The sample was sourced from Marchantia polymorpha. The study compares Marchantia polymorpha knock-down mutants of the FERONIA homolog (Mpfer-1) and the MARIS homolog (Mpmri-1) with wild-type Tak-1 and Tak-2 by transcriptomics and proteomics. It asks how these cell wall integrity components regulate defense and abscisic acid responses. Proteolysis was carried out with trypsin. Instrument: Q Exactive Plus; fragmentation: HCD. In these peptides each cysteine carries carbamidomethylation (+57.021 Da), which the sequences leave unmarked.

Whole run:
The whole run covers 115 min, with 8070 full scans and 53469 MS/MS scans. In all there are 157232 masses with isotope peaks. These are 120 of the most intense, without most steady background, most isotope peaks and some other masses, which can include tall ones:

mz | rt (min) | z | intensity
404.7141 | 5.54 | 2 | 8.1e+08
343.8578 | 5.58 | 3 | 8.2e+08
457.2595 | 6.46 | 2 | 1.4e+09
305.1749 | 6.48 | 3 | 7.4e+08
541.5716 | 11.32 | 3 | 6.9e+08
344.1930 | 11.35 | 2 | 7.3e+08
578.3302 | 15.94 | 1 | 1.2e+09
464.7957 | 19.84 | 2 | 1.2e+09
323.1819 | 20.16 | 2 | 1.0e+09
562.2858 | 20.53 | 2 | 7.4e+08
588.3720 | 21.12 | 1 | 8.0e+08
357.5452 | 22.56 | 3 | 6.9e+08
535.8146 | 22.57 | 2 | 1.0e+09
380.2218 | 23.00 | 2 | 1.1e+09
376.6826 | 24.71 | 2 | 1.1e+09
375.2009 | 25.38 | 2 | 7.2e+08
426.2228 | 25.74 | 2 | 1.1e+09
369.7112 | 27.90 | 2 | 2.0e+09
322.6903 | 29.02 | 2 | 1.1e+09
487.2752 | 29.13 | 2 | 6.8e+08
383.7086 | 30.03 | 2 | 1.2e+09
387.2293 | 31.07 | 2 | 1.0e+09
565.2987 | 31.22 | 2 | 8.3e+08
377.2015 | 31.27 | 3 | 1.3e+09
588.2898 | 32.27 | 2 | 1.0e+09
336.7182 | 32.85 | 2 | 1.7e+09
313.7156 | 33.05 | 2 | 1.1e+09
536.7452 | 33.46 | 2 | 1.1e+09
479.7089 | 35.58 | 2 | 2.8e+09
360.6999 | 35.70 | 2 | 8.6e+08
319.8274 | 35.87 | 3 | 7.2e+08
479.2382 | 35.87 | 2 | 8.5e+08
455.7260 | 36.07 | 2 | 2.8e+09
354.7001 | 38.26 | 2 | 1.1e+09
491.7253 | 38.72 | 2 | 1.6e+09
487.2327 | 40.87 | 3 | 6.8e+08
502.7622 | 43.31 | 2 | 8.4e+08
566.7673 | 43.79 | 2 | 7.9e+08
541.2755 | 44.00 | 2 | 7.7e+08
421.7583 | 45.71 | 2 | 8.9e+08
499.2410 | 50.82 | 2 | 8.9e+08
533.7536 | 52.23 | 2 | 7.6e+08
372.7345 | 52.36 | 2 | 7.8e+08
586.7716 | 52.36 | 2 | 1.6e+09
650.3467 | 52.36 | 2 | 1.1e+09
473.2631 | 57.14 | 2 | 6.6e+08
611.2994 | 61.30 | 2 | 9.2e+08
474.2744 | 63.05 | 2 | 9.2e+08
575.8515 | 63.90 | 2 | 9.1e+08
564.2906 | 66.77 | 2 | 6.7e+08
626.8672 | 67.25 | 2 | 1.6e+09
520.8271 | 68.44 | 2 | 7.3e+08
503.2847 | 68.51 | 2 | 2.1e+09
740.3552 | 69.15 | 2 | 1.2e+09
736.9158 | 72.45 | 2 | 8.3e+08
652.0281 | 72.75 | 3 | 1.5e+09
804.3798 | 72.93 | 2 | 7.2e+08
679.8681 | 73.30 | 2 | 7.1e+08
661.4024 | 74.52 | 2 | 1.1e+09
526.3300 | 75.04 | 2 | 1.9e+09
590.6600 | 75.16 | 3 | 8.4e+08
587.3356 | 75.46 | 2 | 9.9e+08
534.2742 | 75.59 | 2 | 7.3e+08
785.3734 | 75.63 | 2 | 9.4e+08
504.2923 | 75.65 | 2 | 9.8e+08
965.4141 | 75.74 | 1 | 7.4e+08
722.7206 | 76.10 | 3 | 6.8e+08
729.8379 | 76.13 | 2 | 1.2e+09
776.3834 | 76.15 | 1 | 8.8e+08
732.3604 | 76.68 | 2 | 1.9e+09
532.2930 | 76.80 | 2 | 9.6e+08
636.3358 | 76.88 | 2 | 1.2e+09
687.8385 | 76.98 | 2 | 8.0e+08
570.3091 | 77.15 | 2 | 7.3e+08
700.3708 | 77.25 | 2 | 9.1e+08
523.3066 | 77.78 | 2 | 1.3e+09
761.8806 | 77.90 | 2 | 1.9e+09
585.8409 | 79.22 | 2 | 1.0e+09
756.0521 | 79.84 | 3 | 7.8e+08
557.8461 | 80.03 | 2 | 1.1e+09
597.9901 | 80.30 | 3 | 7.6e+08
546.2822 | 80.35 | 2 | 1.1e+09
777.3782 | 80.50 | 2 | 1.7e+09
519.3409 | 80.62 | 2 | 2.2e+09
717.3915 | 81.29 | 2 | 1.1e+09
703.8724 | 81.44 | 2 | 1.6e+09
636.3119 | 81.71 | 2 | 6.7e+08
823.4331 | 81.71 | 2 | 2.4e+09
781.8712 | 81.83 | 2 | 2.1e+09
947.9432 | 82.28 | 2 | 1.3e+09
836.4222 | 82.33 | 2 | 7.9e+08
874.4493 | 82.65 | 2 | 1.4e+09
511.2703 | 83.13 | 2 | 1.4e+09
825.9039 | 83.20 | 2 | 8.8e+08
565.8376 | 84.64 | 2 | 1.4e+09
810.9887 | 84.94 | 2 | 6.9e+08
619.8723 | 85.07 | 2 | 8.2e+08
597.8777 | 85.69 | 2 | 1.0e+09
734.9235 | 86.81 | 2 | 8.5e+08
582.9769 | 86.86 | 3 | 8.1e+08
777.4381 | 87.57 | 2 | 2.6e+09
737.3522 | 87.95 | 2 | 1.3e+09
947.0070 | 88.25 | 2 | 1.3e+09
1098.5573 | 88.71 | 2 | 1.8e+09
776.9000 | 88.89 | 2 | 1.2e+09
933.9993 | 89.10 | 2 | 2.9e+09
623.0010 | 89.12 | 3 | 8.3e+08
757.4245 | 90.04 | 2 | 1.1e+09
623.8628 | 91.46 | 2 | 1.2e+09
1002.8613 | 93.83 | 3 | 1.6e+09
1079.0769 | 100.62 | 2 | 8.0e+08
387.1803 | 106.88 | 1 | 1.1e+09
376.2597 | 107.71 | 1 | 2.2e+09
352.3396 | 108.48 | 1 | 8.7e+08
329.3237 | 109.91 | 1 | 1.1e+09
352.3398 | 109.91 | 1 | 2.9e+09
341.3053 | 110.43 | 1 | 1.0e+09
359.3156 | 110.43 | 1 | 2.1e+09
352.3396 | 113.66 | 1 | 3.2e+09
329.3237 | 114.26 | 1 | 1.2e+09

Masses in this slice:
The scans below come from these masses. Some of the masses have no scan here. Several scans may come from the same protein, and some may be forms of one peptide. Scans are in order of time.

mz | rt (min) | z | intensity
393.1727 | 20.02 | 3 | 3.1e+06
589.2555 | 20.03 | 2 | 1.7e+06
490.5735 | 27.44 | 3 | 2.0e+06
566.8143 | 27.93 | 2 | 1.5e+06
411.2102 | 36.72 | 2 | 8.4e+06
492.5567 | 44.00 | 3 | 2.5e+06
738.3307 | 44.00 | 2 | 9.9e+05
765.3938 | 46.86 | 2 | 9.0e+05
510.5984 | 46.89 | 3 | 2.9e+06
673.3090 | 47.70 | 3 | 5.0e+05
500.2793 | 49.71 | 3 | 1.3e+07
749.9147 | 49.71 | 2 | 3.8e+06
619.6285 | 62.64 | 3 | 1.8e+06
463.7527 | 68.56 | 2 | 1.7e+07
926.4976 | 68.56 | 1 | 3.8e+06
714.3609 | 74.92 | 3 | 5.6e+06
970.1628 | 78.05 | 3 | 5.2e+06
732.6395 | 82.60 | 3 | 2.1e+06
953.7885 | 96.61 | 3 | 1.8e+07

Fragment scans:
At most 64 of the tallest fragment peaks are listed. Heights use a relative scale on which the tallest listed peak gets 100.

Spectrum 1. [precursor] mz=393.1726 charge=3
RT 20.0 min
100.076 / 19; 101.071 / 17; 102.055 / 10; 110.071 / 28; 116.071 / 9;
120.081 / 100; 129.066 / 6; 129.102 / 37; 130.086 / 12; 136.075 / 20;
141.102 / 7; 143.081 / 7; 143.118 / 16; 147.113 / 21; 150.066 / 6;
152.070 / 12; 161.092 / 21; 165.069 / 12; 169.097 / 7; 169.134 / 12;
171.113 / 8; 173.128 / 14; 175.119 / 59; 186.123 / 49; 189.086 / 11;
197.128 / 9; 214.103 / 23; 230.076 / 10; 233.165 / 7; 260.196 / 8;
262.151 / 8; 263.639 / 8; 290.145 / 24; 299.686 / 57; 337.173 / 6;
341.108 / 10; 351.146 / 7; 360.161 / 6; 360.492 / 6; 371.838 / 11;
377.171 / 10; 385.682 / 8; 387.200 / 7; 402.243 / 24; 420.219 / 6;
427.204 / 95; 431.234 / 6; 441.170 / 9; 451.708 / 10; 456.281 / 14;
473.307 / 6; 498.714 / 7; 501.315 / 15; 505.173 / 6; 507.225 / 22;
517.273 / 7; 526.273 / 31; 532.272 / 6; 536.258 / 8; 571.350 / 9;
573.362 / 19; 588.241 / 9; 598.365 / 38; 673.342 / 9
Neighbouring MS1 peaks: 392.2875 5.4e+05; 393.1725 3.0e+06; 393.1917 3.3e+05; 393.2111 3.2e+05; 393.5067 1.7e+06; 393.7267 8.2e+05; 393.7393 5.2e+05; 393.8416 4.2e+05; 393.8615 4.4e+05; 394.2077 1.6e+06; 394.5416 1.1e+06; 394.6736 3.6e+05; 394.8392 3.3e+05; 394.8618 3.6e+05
Peptide call: M[Oxidation]QDNFVHDR
Confidence: 99%
Protein: starch synthase (Mp_1g14910, A0AAF6AQA3)
Annotation: [(120.081, "F immonium"), (427.204, "y3"), (175.119, "y1"), (526.273, "y4"), (110.071, "H immonium"), (290.145, "y2"), (214.103, "y3^2"), (507.225, "y8-NH3^2"), (101.071, "Q immonium"), (371.838, "precursor-CH4SO^3"), (451.708, "y7^2"), (441.170, "b4-CH4SO"), (673.342, "y5"), (588.241, "b5-CH4SO"), (263.639, "y4^2"), (385.682, "y6-NH3^2"), (505.173, "b4"), (337.173, "y5^2")]

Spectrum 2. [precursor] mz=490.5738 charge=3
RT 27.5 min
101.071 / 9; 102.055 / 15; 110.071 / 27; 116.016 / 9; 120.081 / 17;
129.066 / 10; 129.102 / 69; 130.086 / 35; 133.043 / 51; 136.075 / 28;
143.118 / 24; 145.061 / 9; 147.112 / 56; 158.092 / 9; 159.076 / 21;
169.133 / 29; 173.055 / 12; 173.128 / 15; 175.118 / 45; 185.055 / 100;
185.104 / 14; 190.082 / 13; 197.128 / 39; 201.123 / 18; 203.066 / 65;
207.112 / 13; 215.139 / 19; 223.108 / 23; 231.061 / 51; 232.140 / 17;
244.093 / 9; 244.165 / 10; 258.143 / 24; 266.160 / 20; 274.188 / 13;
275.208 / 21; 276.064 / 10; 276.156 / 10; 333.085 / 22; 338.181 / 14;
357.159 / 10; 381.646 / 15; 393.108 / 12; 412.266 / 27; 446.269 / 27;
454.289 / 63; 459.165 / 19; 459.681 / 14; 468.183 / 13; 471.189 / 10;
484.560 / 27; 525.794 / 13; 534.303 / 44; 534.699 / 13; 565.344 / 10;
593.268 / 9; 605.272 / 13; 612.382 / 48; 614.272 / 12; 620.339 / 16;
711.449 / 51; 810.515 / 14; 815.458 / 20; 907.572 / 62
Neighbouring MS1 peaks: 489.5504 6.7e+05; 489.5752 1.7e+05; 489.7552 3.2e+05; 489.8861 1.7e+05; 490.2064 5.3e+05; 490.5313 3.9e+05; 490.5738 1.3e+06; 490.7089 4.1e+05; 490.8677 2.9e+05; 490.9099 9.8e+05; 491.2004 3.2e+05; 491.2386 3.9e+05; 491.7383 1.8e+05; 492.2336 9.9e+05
Peptide call: DDGDCPVVSIHKK
Confidence: 99%
Protein: Tubby C-terminal domain-containing protein (AXG93_2752s1470, A0A176VUN4)
Annotation: [(129.102, "y1-H2O"), (203.066, "a2"), (454.289, "y8^2"), (907.572, "y8"), (147.112, "y1"), (711.449, "y6"), (231.061, "b2"), (133.043, "C(cam) immonium"), (612.382, "y5"), (534.303, "y9^2"), (130.086, "y1-NH3"), (110.071, "H immonium"), (412.266, "y3"), (333.085, "internal-GDC"), (275.208, "y2"), (810.515, "y7"), (338.181, "internal-SIH"), (525.794, "y9-NH3^2"), (357.159, "internal-CPV")]

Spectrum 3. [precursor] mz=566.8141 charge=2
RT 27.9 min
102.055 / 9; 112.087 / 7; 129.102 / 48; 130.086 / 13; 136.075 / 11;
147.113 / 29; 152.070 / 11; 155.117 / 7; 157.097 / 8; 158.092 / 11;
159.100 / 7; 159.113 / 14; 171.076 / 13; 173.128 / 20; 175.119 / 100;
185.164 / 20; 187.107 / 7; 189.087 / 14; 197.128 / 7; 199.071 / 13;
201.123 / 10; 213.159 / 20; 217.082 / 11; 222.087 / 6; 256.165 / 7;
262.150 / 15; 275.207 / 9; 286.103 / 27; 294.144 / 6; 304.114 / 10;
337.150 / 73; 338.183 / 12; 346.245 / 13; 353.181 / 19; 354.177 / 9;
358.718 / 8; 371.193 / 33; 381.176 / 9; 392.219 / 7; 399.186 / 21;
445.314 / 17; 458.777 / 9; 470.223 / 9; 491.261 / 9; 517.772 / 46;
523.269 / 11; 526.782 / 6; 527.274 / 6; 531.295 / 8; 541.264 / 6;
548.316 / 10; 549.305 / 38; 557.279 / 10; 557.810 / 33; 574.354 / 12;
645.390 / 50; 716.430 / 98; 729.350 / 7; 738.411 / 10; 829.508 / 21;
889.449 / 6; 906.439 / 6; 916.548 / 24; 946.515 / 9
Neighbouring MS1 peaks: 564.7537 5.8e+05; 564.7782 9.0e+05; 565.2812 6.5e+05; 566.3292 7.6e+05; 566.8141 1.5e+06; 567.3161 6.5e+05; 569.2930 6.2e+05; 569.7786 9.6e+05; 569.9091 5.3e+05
Peptide call: ESSIAAEVAKK
Confidence: 99%
Protein: Tubby C-terminal domain-containing protein (AXG93_2752s1470, A0A176VUN4)
Annotation: [(716.430, "y7"), (645.390, "y6"), (129.102, "y1-H2O"), (371.193, "internal-AAEV"), (557.810, "precursor-H2O^2"), (147.113, "y1"), (286.103, "b3-H2O"), (916.548, "y9"), (399.186, "b4-H2O"), (829.508, "y8"), (445.314, "y4"), (189.087, "a2"), (130.086, "y1-NH3"), (199.071, "b2-H2O"), (346.245, "y3"), (574.354, "y5"), (217.082, "b2"), (304.114, "b3"), (102.055, "a1"), (470.223, "b5-H2O"), (458.777, "y9^2"), (275.207, "y2"), (358.718, "y7^2"), (256.165, "internal-IAA"), (541.264, "b6-H2O")]

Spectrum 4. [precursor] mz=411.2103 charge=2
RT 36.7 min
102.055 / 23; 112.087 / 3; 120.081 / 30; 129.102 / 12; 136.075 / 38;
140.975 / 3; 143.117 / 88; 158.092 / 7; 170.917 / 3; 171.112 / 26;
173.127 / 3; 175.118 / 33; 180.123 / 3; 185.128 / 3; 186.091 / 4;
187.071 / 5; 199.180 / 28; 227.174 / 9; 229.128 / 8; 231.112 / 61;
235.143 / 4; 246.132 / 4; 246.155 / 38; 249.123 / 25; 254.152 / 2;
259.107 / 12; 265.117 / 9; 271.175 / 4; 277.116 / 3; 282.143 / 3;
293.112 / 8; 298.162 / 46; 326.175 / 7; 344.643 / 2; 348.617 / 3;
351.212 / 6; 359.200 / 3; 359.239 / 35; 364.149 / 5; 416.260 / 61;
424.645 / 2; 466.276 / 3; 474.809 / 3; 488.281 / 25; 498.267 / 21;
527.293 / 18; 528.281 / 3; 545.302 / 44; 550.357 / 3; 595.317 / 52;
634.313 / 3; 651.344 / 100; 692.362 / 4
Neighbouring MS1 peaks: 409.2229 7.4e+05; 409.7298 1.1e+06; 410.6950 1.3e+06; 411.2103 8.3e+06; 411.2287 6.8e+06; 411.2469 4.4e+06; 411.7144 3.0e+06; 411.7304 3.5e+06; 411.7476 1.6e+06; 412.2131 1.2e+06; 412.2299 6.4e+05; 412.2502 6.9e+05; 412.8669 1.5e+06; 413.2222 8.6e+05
Peptide call: EFEGIAR
Confidence: 99%
Protein: starch synthase (Mp_1g14910, A0AAF6AQA3)
Annotation: [(416.260, "y4"), (545.302, "y5"), (246.155, "y2"), (359.239, "y3"), (175.118, "y1"), (120.081, "F immonium"), (249.123, "a2"), (102.055, "a1"), (527.293, "y5-H2O"), (259.107, "b2-H2O"), (229.128, "y2-NH3"), (158.092, "y1-NH3"), (112.087, "R-NH3 immonium"), (277.116, "b2")]

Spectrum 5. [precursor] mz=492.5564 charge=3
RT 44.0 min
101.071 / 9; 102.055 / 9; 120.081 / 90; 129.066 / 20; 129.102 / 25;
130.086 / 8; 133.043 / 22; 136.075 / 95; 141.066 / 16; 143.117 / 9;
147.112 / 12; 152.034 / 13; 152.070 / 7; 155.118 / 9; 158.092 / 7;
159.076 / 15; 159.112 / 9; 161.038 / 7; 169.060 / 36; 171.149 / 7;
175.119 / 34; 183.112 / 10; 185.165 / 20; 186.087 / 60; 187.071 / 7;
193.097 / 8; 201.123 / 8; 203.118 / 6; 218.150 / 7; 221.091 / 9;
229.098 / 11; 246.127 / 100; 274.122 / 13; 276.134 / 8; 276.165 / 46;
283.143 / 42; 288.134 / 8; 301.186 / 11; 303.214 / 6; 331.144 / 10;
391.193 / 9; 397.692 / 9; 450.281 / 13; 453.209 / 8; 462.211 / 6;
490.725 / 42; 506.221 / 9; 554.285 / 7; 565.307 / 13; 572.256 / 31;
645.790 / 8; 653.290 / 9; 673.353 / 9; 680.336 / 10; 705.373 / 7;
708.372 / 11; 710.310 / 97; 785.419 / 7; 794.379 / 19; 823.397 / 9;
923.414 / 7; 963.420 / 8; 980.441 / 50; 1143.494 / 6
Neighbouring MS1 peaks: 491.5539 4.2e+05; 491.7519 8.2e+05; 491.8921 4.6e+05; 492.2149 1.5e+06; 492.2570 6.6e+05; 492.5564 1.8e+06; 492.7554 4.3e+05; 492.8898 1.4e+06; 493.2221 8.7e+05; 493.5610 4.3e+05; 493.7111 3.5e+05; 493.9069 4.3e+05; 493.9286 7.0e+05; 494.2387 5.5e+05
Peptide call: GQFYGENDDFKR
Confidence: 99%
Protein: starch synthase (Mp_1g14910, A0AAF6AQA3)
Annotation: [(136.075, "Y immonium"), (120.081, "F immonium"), (186.087, "b2"), (980.441, "y8"), (490.725, "y8^2"), (169.060, "b2-NH3"), (175.119, "y1"), (572.256, "y9^2"), (794.379, "y6"), (159.076, "internal-GE-CO"), (565.307, "y4"), (450.281, "y3"), (680.336, "y5"), (506.221, "internal-DDFK"), (221.091, "internal-YG"), (397.692, "y6^2"), (101.071, "Q immonium"), (102.055, "E immonium"), (645.790, "y10^2"), (193.097, "internal-YG-CO"), (276.134, "internal-QF"), (453.209, "y7-H2O^2"), (963.420, "y8-NH3"), (187.071, "internal-GE"), (158.092, "a2"), (923.414, "y7"), (462.211, "y7^2"), (303.214, "y2"), (1143.494, "y9")]

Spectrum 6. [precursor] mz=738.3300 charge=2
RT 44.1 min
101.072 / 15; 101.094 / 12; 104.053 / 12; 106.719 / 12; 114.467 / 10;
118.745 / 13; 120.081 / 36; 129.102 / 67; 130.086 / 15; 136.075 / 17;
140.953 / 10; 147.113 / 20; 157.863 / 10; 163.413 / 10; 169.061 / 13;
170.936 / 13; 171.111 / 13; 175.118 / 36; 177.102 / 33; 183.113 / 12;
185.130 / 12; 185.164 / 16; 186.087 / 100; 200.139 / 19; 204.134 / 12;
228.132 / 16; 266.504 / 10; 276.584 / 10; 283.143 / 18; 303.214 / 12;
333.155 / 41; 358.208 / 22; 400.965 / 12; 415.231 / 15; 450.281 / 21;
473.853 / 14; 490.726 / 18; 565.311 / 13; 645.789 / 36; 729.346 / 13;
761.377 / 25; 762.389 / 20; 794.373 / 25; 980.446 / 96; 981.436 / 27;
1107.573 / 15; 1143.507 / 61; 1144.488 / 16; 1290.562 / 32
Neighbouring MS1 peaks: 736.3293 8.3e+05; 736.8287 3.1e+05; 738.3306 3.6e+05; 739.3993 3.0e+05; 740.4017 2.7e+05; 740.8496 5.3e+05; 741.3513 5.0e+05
Same neutral mass as scan 5, at another charge and at about the same time. The peaks in common include that scan's y2, y3, y4, y6, y8, y8^2, y9 and y10^2.
Peptide call: GQFYGENDDFKR
Confidence: 99%
Protein: starch synthase (Mp_1g14910, A0AAF6AQA3)
Annotation: [(186.087, "b2"), (980.446, "y8"), (1143.507, "y9"), (333.155, "b3"), (120.081, "F immonium"), (645.789, "y10^2"), (175.118, "y1"), (1290.562, "y10"), (794.373, "y6"), (450.281, "y3"), (490.726, "y8^2"), (136.075, "Y immonium"), (101.072, "Q immonium"), (169.061, "b2-NH3"), (565.311, "y4"), (303.214, "y2")]

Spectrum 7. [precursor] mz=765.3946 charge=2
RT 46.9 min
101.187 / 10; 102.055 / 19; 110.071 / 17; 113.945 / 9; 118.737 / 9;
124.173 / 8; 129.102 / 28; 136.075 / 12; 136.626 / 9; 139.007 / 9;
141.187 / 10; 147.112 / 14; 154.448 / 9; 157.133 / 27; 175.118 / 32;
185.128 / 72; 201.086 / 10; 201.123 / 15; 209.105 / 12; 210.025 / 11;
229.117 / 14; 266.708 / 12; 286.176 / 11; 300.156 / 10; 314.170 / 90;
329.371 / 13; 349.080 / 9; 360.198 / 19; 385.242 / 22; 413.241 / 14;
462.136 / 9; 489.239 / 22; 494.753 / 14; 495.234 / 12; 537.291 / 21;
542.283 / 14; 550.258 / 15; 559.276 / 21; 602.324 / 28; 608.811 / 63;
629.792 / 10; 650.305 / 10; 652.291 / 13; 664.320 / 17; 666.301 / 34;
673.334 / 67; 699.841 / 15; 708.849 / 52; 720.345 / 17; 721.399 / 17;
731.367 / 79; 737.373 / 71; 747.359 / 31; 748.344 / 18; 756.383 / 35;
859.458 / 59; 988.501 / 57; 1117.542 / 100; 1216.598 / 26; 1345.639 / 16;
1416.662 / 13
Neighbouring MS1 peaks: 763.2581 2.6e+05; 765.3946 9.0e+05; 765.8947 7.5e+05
Peptide call: LAEVEEKEIENAR
Confidence: 99%
Protein: starch synthase (Mp_1g14910, A0AAF6AQA3)
Annotation: [(1117.542, "y9"), (314.170, "b3"), (731.367, "y6"), (185.128, "b2"), (673.334, "y11^2"), (608.811, "y10^2"), (859.458, "y7"), (988.501, "y8"), (708.849, "y12^2"), (756.383, "precursor-H2O^2"), (175.118, "y1"), (602.324, "y5"), (157.133, "a2"), (1216.598, "y10"), (489.239, "y4"), (385.242, "a4"), (559.276, "y9^2"), (360.198, "y3"), (102.055, "E immonium"), (664.320, "y11-H2O^2"), (1345.639, "y11"), (699.841, "y12-H2O^2"), (201.123, "internal-EV-CO"), (494.753, "y8^2"), (229.117, "internal-EV"), (542.283, "b5"), (413.241, "b4"), (286.176, "a3"), (300.156, "internal-AEV"), (201.086, "internal-AE")]

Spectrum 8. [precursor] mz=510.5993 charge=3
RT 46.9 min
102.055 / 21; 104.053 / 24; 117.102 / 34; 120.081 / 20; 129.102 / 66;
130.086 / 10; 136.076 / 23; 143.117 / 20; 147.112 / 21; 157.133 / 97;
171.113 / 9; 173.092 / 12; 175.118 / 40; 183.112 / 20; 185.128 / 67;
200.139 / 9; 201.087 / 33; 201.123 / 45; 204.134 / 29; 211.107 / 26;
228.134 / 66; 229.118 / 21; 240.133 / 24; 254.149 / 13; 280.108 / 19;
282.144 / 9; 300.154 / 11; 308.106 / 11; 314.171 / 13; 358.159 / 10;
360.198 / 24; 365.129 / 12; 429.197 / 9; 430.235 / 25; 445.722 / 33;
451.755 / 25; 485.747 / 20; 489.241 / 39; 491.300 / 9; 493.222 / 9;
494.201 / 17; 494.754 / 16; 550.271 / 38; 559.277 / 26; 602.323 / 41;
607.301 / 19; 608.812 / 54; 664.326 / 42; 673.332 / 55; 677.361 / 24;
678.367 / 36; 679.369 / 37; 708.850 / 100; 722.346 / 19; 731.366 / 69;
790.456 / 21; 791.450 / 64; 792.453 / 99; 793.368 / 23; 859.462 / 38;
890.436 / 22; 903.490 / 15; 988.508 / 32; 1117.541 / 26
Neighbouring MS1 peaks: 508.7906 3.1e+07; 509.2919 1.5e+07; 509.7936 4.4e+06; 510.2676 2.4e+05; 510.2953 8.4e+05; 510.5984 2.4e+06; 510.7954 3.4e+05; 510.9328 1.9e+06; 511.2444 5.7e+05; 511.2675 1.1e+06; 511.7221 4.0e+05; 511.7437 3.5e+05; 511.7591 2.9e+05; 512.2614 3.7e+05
Same neutral mass as scan 7, in a different charge state and at about the same time. Shared peaks include that scan's y7, y8, y8^2, y9, y9^2, y10^2, y11^2 and y12^2.
Peptide call: LAEVEEKEIENAR
Confidence: 99%
Protein: starch synthase (Mp_1g14910, A0AAF6AQA3)
Annotation: [(708.850, "y12^2"), (157.133, "a2"), (731.366, "y6"), (185.128, "b2"), (673.332, "y11^2"), (608.812, "y10^2"), (201.123, "internal-EV-CO"), (664.326, "y11-H2O^2"), (602.323, "y5"), (175.118, "y1"), (489.241, "y4"), (550.271, "y9-H2O^2"), (859.462, "y7"), (201.087, "internal-AE"), (988.508, "y8"), (1117.541, "y9"), (211.107, "internal-EV-H2O"), (559.277, "y9^2"), (430.235, "y7^2"), (360.198, "y3"), (102.055, "E immonium"), (229.118, "internal-EV"), (485.747, "y8-H2O^2"), (494.754, "y8^2"), (314.171, "b3"), (173.092, "internal-AE-CO"), (300.154, "internal-AEV"), (358.159, "internal-EVE"), (429.197, "internal-AEVE"), (282.144, "internal-AEV-H2O")]

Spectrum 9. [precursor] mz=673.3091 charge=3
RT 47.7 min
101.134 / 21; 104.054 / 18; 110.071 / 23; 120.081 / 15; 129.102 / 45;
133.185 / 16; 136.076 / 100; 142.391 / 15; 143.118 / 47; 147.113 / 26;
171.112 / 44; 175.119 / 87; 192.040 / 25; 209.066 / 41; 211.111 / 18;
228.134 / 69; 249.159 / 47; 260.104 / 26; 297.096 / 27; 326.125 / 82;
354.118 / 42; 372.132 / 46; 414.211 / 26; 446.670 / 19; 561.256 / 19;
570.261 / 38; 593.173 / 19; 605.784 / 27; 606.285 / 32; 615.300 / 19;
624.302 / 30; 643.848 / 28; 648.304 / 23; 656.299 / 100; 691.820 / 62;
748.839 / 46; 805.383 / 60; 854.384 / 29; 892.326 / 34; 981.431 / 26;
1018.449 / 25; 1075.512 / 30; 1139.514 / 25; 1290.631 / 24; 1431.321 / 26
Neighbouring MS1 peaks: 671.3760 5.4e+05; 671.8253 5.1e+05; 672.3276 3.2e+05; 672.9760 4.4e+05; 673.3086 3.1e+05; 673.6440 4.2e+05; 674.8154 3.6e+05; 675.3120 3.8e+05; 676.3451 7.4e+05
Peptide call: unassigned

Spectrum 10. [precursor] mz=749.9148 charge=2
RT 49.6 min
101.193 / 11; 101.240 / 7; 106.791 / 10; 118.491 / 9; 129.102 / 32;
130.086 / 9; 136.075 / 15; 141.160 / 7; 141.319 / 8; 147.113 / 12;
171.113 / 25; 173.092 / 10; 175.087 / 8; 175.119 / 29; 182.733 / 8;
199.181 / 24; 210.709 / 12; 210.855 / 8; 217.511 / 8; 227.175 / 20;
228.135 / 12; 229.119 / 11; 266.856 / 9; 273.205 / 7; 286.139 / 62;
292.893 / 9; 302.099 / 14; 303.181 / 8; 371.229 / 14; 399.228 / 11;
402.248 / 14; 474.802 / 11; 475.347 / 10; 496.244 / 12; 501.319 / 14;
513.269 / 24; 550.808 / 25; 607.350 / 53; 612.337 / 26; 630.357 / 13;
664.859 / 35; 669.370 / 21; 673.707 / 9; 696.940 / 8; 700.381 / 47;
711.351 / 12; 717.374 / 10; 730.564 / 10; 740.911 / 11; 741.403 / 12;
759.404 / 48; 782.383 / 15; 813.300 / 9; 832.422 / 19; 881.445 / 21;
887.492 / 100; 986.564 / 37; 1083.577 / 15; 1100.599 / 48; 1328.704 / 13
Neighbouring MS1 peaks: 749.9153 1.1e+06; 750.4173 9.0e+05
Peptide call: VADLNVKEEVVQR
Confidence: 99%
Protein: starch synthase (Mp_1g14910, A0AAF6AQA3)
Annotation: [(887.492, "y7"), (286.139, "b3"), (607.350, "y10^2"), (1100.599, "y9"), (759.404, "y6"), (700.381, "y12^2"), (986.564, "y8"), (664.859, "y11^2"), (175.119, "y1"), (612.337, "b6"), (550.808, "y9^2"), (171.113, "b2"), (513.269, "b5"), (1083.577, "y9-NH3"), (402.248, "y3"), (371.229, "a4"), (501.319, "y4"), (630.357, "y5"), (1328.704, "y11"), (496.244, "b5-NH3"), (741.403, "precursor-NH3^2"), (228.135, "internal-LN"), (229.119, "internal-DL"), (740.911, "precursor-H2O^2"), (399.228, "b4"), (303.181, "y2")]

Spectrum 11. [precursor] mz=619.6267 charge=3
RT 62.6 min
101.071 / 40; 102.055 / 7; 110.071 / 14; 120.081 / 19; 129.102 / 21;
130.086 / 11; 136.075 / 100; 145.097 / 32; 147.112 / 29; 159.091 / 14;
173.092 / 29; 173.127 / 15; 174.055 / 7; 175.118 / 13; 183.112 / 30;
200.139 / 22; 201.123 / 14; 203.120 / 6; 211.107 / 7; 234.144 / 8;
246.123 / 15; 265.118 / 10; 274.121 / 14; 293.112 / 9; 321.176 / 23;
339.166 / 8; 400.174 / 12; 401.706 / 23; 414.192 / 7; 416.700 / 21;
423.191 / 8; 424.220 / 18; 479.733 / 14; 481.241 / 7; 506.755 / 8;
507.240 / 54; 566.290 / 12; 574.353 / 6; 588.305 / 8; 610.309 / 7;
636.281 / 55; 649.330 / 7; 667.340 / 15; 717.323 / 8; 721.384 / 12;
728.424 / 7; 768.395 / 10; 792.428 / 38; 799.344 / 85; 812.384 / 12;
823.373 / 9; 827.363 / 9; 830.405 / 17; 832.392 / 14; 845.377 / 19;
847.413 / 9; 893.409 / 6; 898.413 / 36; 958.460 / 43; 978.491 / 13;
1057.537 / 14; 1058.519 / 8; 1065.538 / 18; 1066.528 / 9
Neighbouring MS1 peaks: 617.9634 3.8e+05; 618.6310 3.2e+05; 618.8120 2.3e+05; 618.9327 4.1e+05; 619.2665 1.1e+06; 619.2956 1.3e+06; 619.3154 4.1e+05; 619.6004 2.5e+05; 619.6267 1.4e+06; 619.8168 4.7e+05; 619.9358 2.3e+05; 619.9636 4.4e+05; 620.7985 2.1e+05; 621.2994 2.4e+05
Peptide call: ISLHDTYQVYEGESSK isolated at M+1
Confidence: 99%
Protein: Tubby C-terminal domain-containing protein (AXG93_2752s1470, A0A176VUN4)
Annotation: [(136.075, "Y immonium"), (799.344, "y7"), (636.281, "y6"), (507.240, "y5"), (958.460, "b8"), (101.071, "Q immonium"), (898.413, "y8"), (183.112, "b2-H2O"), (147.112, "y1"), (321.176, "y3"), (129.102, "y1-H2O"), (830.405, "b7"), (667.340, "b6"), (173.127, "a2"), (201.123, "b2"), (110.071, "H immonium"), (479.733, "b8^2"), (1057.537, "b9"), (400.174, "y7^2"), (566.290, "b5"), (812.384, "b7-H2O"), (130.086, "y1-NH3"), (265.118, "internal-TY"), (293.112, "internal-YE"), (234.144, "y2"), (102.055, "E immonium"), (649.330, "b6-H2O")]

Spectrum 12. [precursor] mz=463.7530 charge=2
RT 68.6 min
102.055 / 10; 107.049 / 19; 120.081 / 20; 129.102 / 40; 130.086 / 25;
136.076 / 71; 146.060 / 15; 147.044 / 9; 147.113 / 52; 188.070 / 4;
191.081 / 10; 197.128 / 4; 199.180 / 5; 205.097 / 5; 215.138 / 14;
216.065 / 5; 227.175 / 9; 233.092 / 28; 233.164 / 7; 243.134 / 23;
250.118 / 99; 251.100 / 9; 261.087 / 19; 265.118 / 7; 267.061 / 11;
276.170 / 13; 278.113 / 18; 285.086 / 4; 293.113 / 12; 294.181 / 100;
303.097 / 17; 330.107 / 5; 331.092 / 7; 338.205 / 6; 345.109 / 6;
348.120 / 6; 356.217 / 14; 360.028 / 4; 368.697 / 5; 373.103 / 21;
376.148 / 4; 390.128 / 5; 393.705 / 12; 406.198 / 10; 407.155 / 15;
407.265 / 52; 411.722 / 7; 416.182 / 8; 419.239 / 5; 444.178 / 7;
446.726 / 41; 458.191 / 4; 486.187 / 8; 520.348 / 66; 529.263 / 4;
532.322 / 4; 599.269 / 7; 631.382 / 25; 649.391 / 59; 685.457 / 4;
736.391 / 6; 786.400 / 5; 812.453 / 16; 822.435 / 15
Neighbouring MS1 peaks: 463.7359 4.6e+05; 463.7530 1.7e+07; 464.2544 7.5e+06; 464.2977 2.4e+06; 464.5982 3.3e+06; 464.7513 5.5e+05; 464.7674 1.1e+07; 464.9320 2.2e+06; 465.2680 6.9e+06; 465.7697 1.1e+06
Peptide call: NYEIIFK
Confidence: 99%
Protein: Tubby C-terminal domain-containing protein (AXG93_2752s1470, A0A176VUN4)
Annotation: [(294.181, "y2"), (250.118, "a2"), (136.076, "Y immonium"), (520.348, "y4"), (649.391, "y5"), (147.113, "y1"), (407.265, "y3"), (129.102, "y1-H2O"), (130.086, "y1-NH3"), (631.382, "y5-H2O"), (243.134, "internal-EI"), (120.081, "F immonium"), (261.087, "b2-NH3"), (278.113, "b2"), (812.453, "y6"), (407.155, "b3"), (356.217, "internal-EII"), (215.138, "internal-EI-CO"), (276.170, "y2-H2O"), (293.113, "internal-YE"), (406.198, "internal-YEI"), (102.055, "E immonium"), (227.175, "internal-II"), (265.118, "internal-YE-CO"), (338.205, "internal-EII-H2O"), (390.128, "b3-NH3"), (199.180, "internal-II-CO")]

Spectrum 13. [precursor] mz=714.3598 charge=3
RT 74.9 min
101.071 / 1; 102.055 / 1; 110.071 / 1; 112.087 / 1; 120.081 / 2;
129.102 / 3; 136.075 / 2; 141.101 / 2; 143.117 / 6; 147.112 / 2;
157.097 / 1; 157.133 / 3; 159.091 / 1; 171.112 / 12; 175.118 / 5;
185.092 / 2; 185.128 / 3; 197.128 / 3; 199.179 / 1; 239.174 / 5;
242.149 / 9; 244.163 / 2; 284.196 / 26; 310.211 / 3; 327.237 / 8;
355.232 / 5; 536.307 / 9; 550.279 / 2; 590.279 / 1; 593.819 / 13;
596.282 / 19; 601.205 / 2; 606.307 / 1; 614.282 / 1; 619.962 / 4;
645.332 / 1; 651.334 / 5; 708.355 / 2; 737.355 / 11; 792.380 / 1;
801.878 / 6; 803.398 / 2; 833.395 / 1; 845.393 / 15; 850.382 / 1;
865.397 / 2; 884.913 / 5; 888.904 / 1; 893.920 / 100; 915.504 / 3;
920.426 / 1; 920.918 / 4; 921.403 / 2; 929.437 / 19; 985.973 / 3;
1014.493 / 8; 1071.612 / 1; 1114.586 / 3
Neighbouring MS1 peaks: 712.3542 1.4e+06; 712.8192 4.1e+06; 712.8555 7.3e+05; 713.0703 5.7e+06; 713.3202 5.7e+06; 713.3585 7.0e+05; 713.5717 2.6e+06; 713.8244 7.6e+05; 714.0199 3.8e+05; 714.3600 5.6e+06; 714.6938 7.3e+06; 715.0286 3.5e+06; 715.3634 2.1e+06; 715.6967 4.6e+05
Peptide call: LGLAPSEGDDDRPLVGCITR
Confidence: 99%
Protein: starch synthase (Mp_1g14910, A0AAF6AQA3)
Annotation: [(893.920, "y16^2"), (284.196, "b3"), (929.437, "y17^2"), (845.393, "y15^2"), (593.819, "y10^2"), (171.112, "b2"), (737.355, "y13^2"), (242.149, "internal-GLA"), (536.307, "y9^2"), (1014.493, "y19^2"), (327.237, "a4"), (801.878, "y14^2"), (143.117, "a2"), (355.232, "b4"), (175.118, "y1"), (651.334, "y11^2"), (884.913, "y16-H2O^2"), (619.962, "y17^3"), (920.918, "y17-NH3^2"), (915.504, "y8"), (985.973, "y18^2"), (185.128, "internal-LA"), (310.211, "internal-PLV"), (129.102, "internal-VG-CO"), (157.133, "internal-LA-CO"), (601.205, "internal-PSEGDD"), (708.355, "precursor-H2O^3"), (185.092, "internal-PS"), (920.426, "y17-H2O^2"), (112.087, "R-NH3 immonium"), (1071.612, "y9"), (157.097, "internal-VG"), (102.055, "E immonium")]

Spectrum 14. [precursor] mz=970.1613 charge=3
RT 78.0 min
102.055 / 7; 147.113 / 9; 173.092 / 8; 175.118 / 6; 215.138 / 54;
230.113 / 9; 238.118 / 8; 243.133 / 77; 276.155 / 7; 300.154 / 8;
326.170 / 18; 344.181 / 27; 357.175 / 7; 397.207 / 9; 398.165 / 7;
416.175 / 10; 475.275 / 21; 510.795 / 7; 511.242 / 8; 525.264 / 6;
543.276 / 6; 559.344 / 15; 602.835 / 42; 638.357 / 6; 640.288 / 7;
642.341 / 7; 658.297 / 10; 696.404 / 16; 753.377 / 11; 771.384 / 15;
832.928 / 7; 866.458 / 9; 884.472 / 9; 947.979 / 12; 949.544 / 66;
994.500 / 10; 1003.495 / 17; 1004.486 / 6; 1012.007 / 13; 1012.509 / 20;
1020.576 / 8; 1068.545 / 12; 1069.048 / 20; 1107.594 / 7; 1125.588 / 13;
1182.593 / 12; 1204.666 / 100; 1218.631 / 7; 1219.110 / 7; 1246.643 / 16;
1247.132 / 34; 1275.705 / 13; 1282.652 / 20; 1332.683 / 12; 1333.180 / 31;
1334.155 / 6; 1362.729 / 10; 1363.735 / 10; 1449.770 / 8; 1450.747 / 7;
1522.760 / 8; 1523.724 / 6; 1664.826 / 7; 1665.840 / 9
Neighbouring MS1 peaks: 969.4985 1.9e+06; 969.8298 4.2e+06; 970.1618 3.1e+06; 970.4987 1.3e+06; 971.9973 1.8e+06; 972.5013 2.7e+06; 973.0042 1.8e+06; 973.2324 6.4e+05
Peptide call: LETAGADLIQTEGGTSSAPSAPGVHGLIEK isolated at M+2
Confidence: 65%
Not ruled out: LETAGADLIQ[Deamidated]TEGGTSSAPSAPGVHGLIEK isolated at M+1 (confidence 30%)
A deamidated peptide is hard to tell from a heavier isotope of the unmodified one.
Protein: Uncharacterized protein ycf23 (AXG93_1847s1180, A0A176VGD9)
Annotation (best match): [(1204.666, "y12"), (243.133, "b2"), (949.544, "y9"), (215.138, "a2"), (602.835, "y12^2"), (1333.180, "y28^2+i"), (344.181, "b3"), (475.275, "y9^2"), (1012.509, "y21^2+i"), (1069.048, "y22^2+i"), (326.170, "b3-H2O"), (1003.495, "y21-NH3^2"), (696.404, "y6"), (1246.643, "y26^2"), (771.384, "b8"), (559.344, "y5"), (1275.705, "y13"), (1012.007, "y21^2"), (1182.593, "y24^2"), (947.979, "y20^2"), (1332.683, "y28^2"), (1068.545, "y22^2"), (753.377, "b8-H2O"), (1363.735, "y14+i"), (658.297, "b7"), (416.175, "internal-QTEG"), (1362.729, "y14"), (866.458, "b9-H2O"), (147.113, "y1"), (397.207, "b4-H2O"), (230.113, "internal-QT"), (884.472, "b9"), (1449.770, "y15"), (1020.576, "y10"), (173.092, "internal-TA"), (300.154, "internal-ADL"), (510.795, "y10^2"), (102.055, "E immonium"), (357.175, "internal-GADL"), (276.155, "y2"), (640.288, "b7-H2O"), (832.928, "y18^2"), (638.357, "y13^2"), (543.276, "b6"), (525.264, "b6-H2O")]

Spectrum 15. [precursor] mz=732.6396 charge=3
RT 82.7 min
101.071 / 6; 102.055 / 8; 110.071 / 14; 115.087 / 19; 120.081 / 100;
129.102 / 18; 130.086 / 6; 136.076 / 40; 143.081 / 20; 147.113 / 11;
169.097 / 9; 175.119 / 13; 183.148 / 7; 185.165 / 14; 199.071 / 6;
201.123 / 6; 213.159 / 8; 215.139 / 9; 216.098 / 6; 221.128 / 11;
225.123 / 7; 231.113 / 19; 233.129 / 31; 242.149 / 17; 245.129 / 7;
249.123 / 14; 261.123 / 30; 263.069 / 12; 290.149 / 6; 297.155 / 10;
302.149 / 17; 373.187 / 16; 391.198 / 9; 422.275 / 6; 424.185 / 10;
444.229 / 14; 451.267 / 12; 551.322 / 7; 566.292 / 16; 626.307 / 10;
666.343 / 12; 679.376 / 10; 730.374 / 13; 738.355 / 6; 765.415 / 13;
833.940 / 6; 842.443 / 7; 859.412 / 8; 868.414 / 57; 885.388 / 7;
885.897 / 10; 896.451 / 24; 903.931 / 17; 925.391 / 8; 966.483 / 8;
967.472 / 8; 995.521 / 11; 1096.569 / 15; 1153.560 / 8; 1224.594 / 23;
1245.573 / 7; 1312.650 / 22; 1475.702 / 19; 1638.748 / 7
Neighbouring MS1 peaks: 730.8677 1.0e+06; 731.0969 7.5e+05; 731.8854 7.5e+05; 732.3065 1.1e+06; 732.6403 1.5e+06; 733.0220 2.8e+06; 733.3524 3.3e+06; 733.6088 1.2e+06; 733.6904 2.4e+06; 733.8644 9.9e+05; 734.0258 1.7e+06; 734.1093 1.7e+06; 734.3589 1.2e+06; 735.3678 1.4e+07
Peptide call: M[Oxidation]DYSWDHSADEYIDLYR isolated at M+1
Confidence: 90%
Protein: starch synthase (Mp_1g14910, A0AAF6AQA3)
Annotation: [(136.076, "Y immonium"), (566.292, "y4"), (110.071, "H immonium"), (175.119, "y1"), (451.267, "y3"), (263.069, "b2"), (679.376, "y5"), (885.897, "y14^2+i"), (102.055, "E immonium"), (885.388, "y14^2"), (842.443, "y6"), (199.071, "b2-CH4SO")]

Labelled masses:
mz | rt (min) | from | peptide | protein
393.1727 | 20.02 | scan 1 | M[Oxidation]QDNFVHDR | starch synthase (A0AAF6AQA3)
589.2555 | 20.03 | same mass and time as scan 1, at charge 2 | M[Oxidation]QDNFVHDR | starch synthase (A0AAF6AQA3)
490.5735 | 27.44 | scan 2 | DDGDCPVVSIHKK | Tubby C-terminal domain-containing protein (A0A176VUN4)
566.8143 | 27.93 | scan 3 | ESSIAAEVAKK | Tubby C-terminal domain-containing protein (A0A176VUN4)
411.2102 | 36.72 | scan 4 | EFEGIAR | starch synthase (A0AAF6AQA3)
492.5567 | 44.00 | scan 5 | GQFYGENDDFKR | starch synthase (A0AAF6AQA3)
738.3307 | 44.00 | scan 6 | GQFYGENDDFKR | starch synthase (A0AAF6AQA3)
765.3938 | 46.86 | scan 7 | LAEVEEKEIENAR | starch synthase (A0AAF6AQA3)
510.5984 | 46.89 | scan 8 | LAEVEEKEIENAR | starch synthase (A0AAF6AQA3)
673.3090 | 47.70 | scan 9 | no label | -
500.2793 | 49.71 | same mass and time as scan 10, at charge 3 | VADLNVKEEVVQR | starch synthase (A0AAF6AQA3)
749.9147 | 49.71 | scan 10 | VADLNVKEEVVQR | starch synthase (A0AAF6AQA3)
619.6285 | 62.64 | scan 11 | ISLHDTYQVYEGESSK isolated at M+1 | Tubby C-terminal domain-containing protein (A0A176VUN4)
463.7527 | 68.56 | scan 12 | NYEIIFK | Tubby C-terminal domain-containing protein (A0A176VUN4)
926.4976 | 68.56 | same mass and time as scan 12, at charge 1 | NYEIIFK | Tubby C-terminal domain-containing protein (A0A176VUN4)
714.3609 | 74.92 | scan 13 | LGLAPSEGDDDRPLVGCITR | starch synthase (A0AAF6AQA3)
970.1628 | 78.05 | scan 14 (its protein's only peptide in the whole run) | LETAGADLIQTEGGTSSAPSAPGVHGLIEK isolated at M+2 (uncertain) | Uncharacterized protein ycf23 (A0A176VGD9) (rests on one peptide)
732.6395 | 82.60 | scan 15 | M[Oxidation]DYSWDHSADEYIDLYR isolated at M+1 | starch synthase (A0AAF6AQA3)
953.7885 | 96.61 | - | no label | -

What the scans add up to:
- Scans 1, 4, 5, 6, 7, 8, 10, 13 and 15: 7 peptides of starch synthase (Mp_1g14910, A0AAF6AQA3). These scans cover residues 346-358, 377-389, 684-695, 779-787, 875-894, 932-938 and 1056-1072 of its 1082 residues.
- Scans 2, 3, 11 and 12: 4 peptides of Tubby C-terminal domain-containing protein (AXG93_2752s1470, A0A176VUN4). These scans cover residues 61-73, 75-90 and 130-147 of its 198 residues.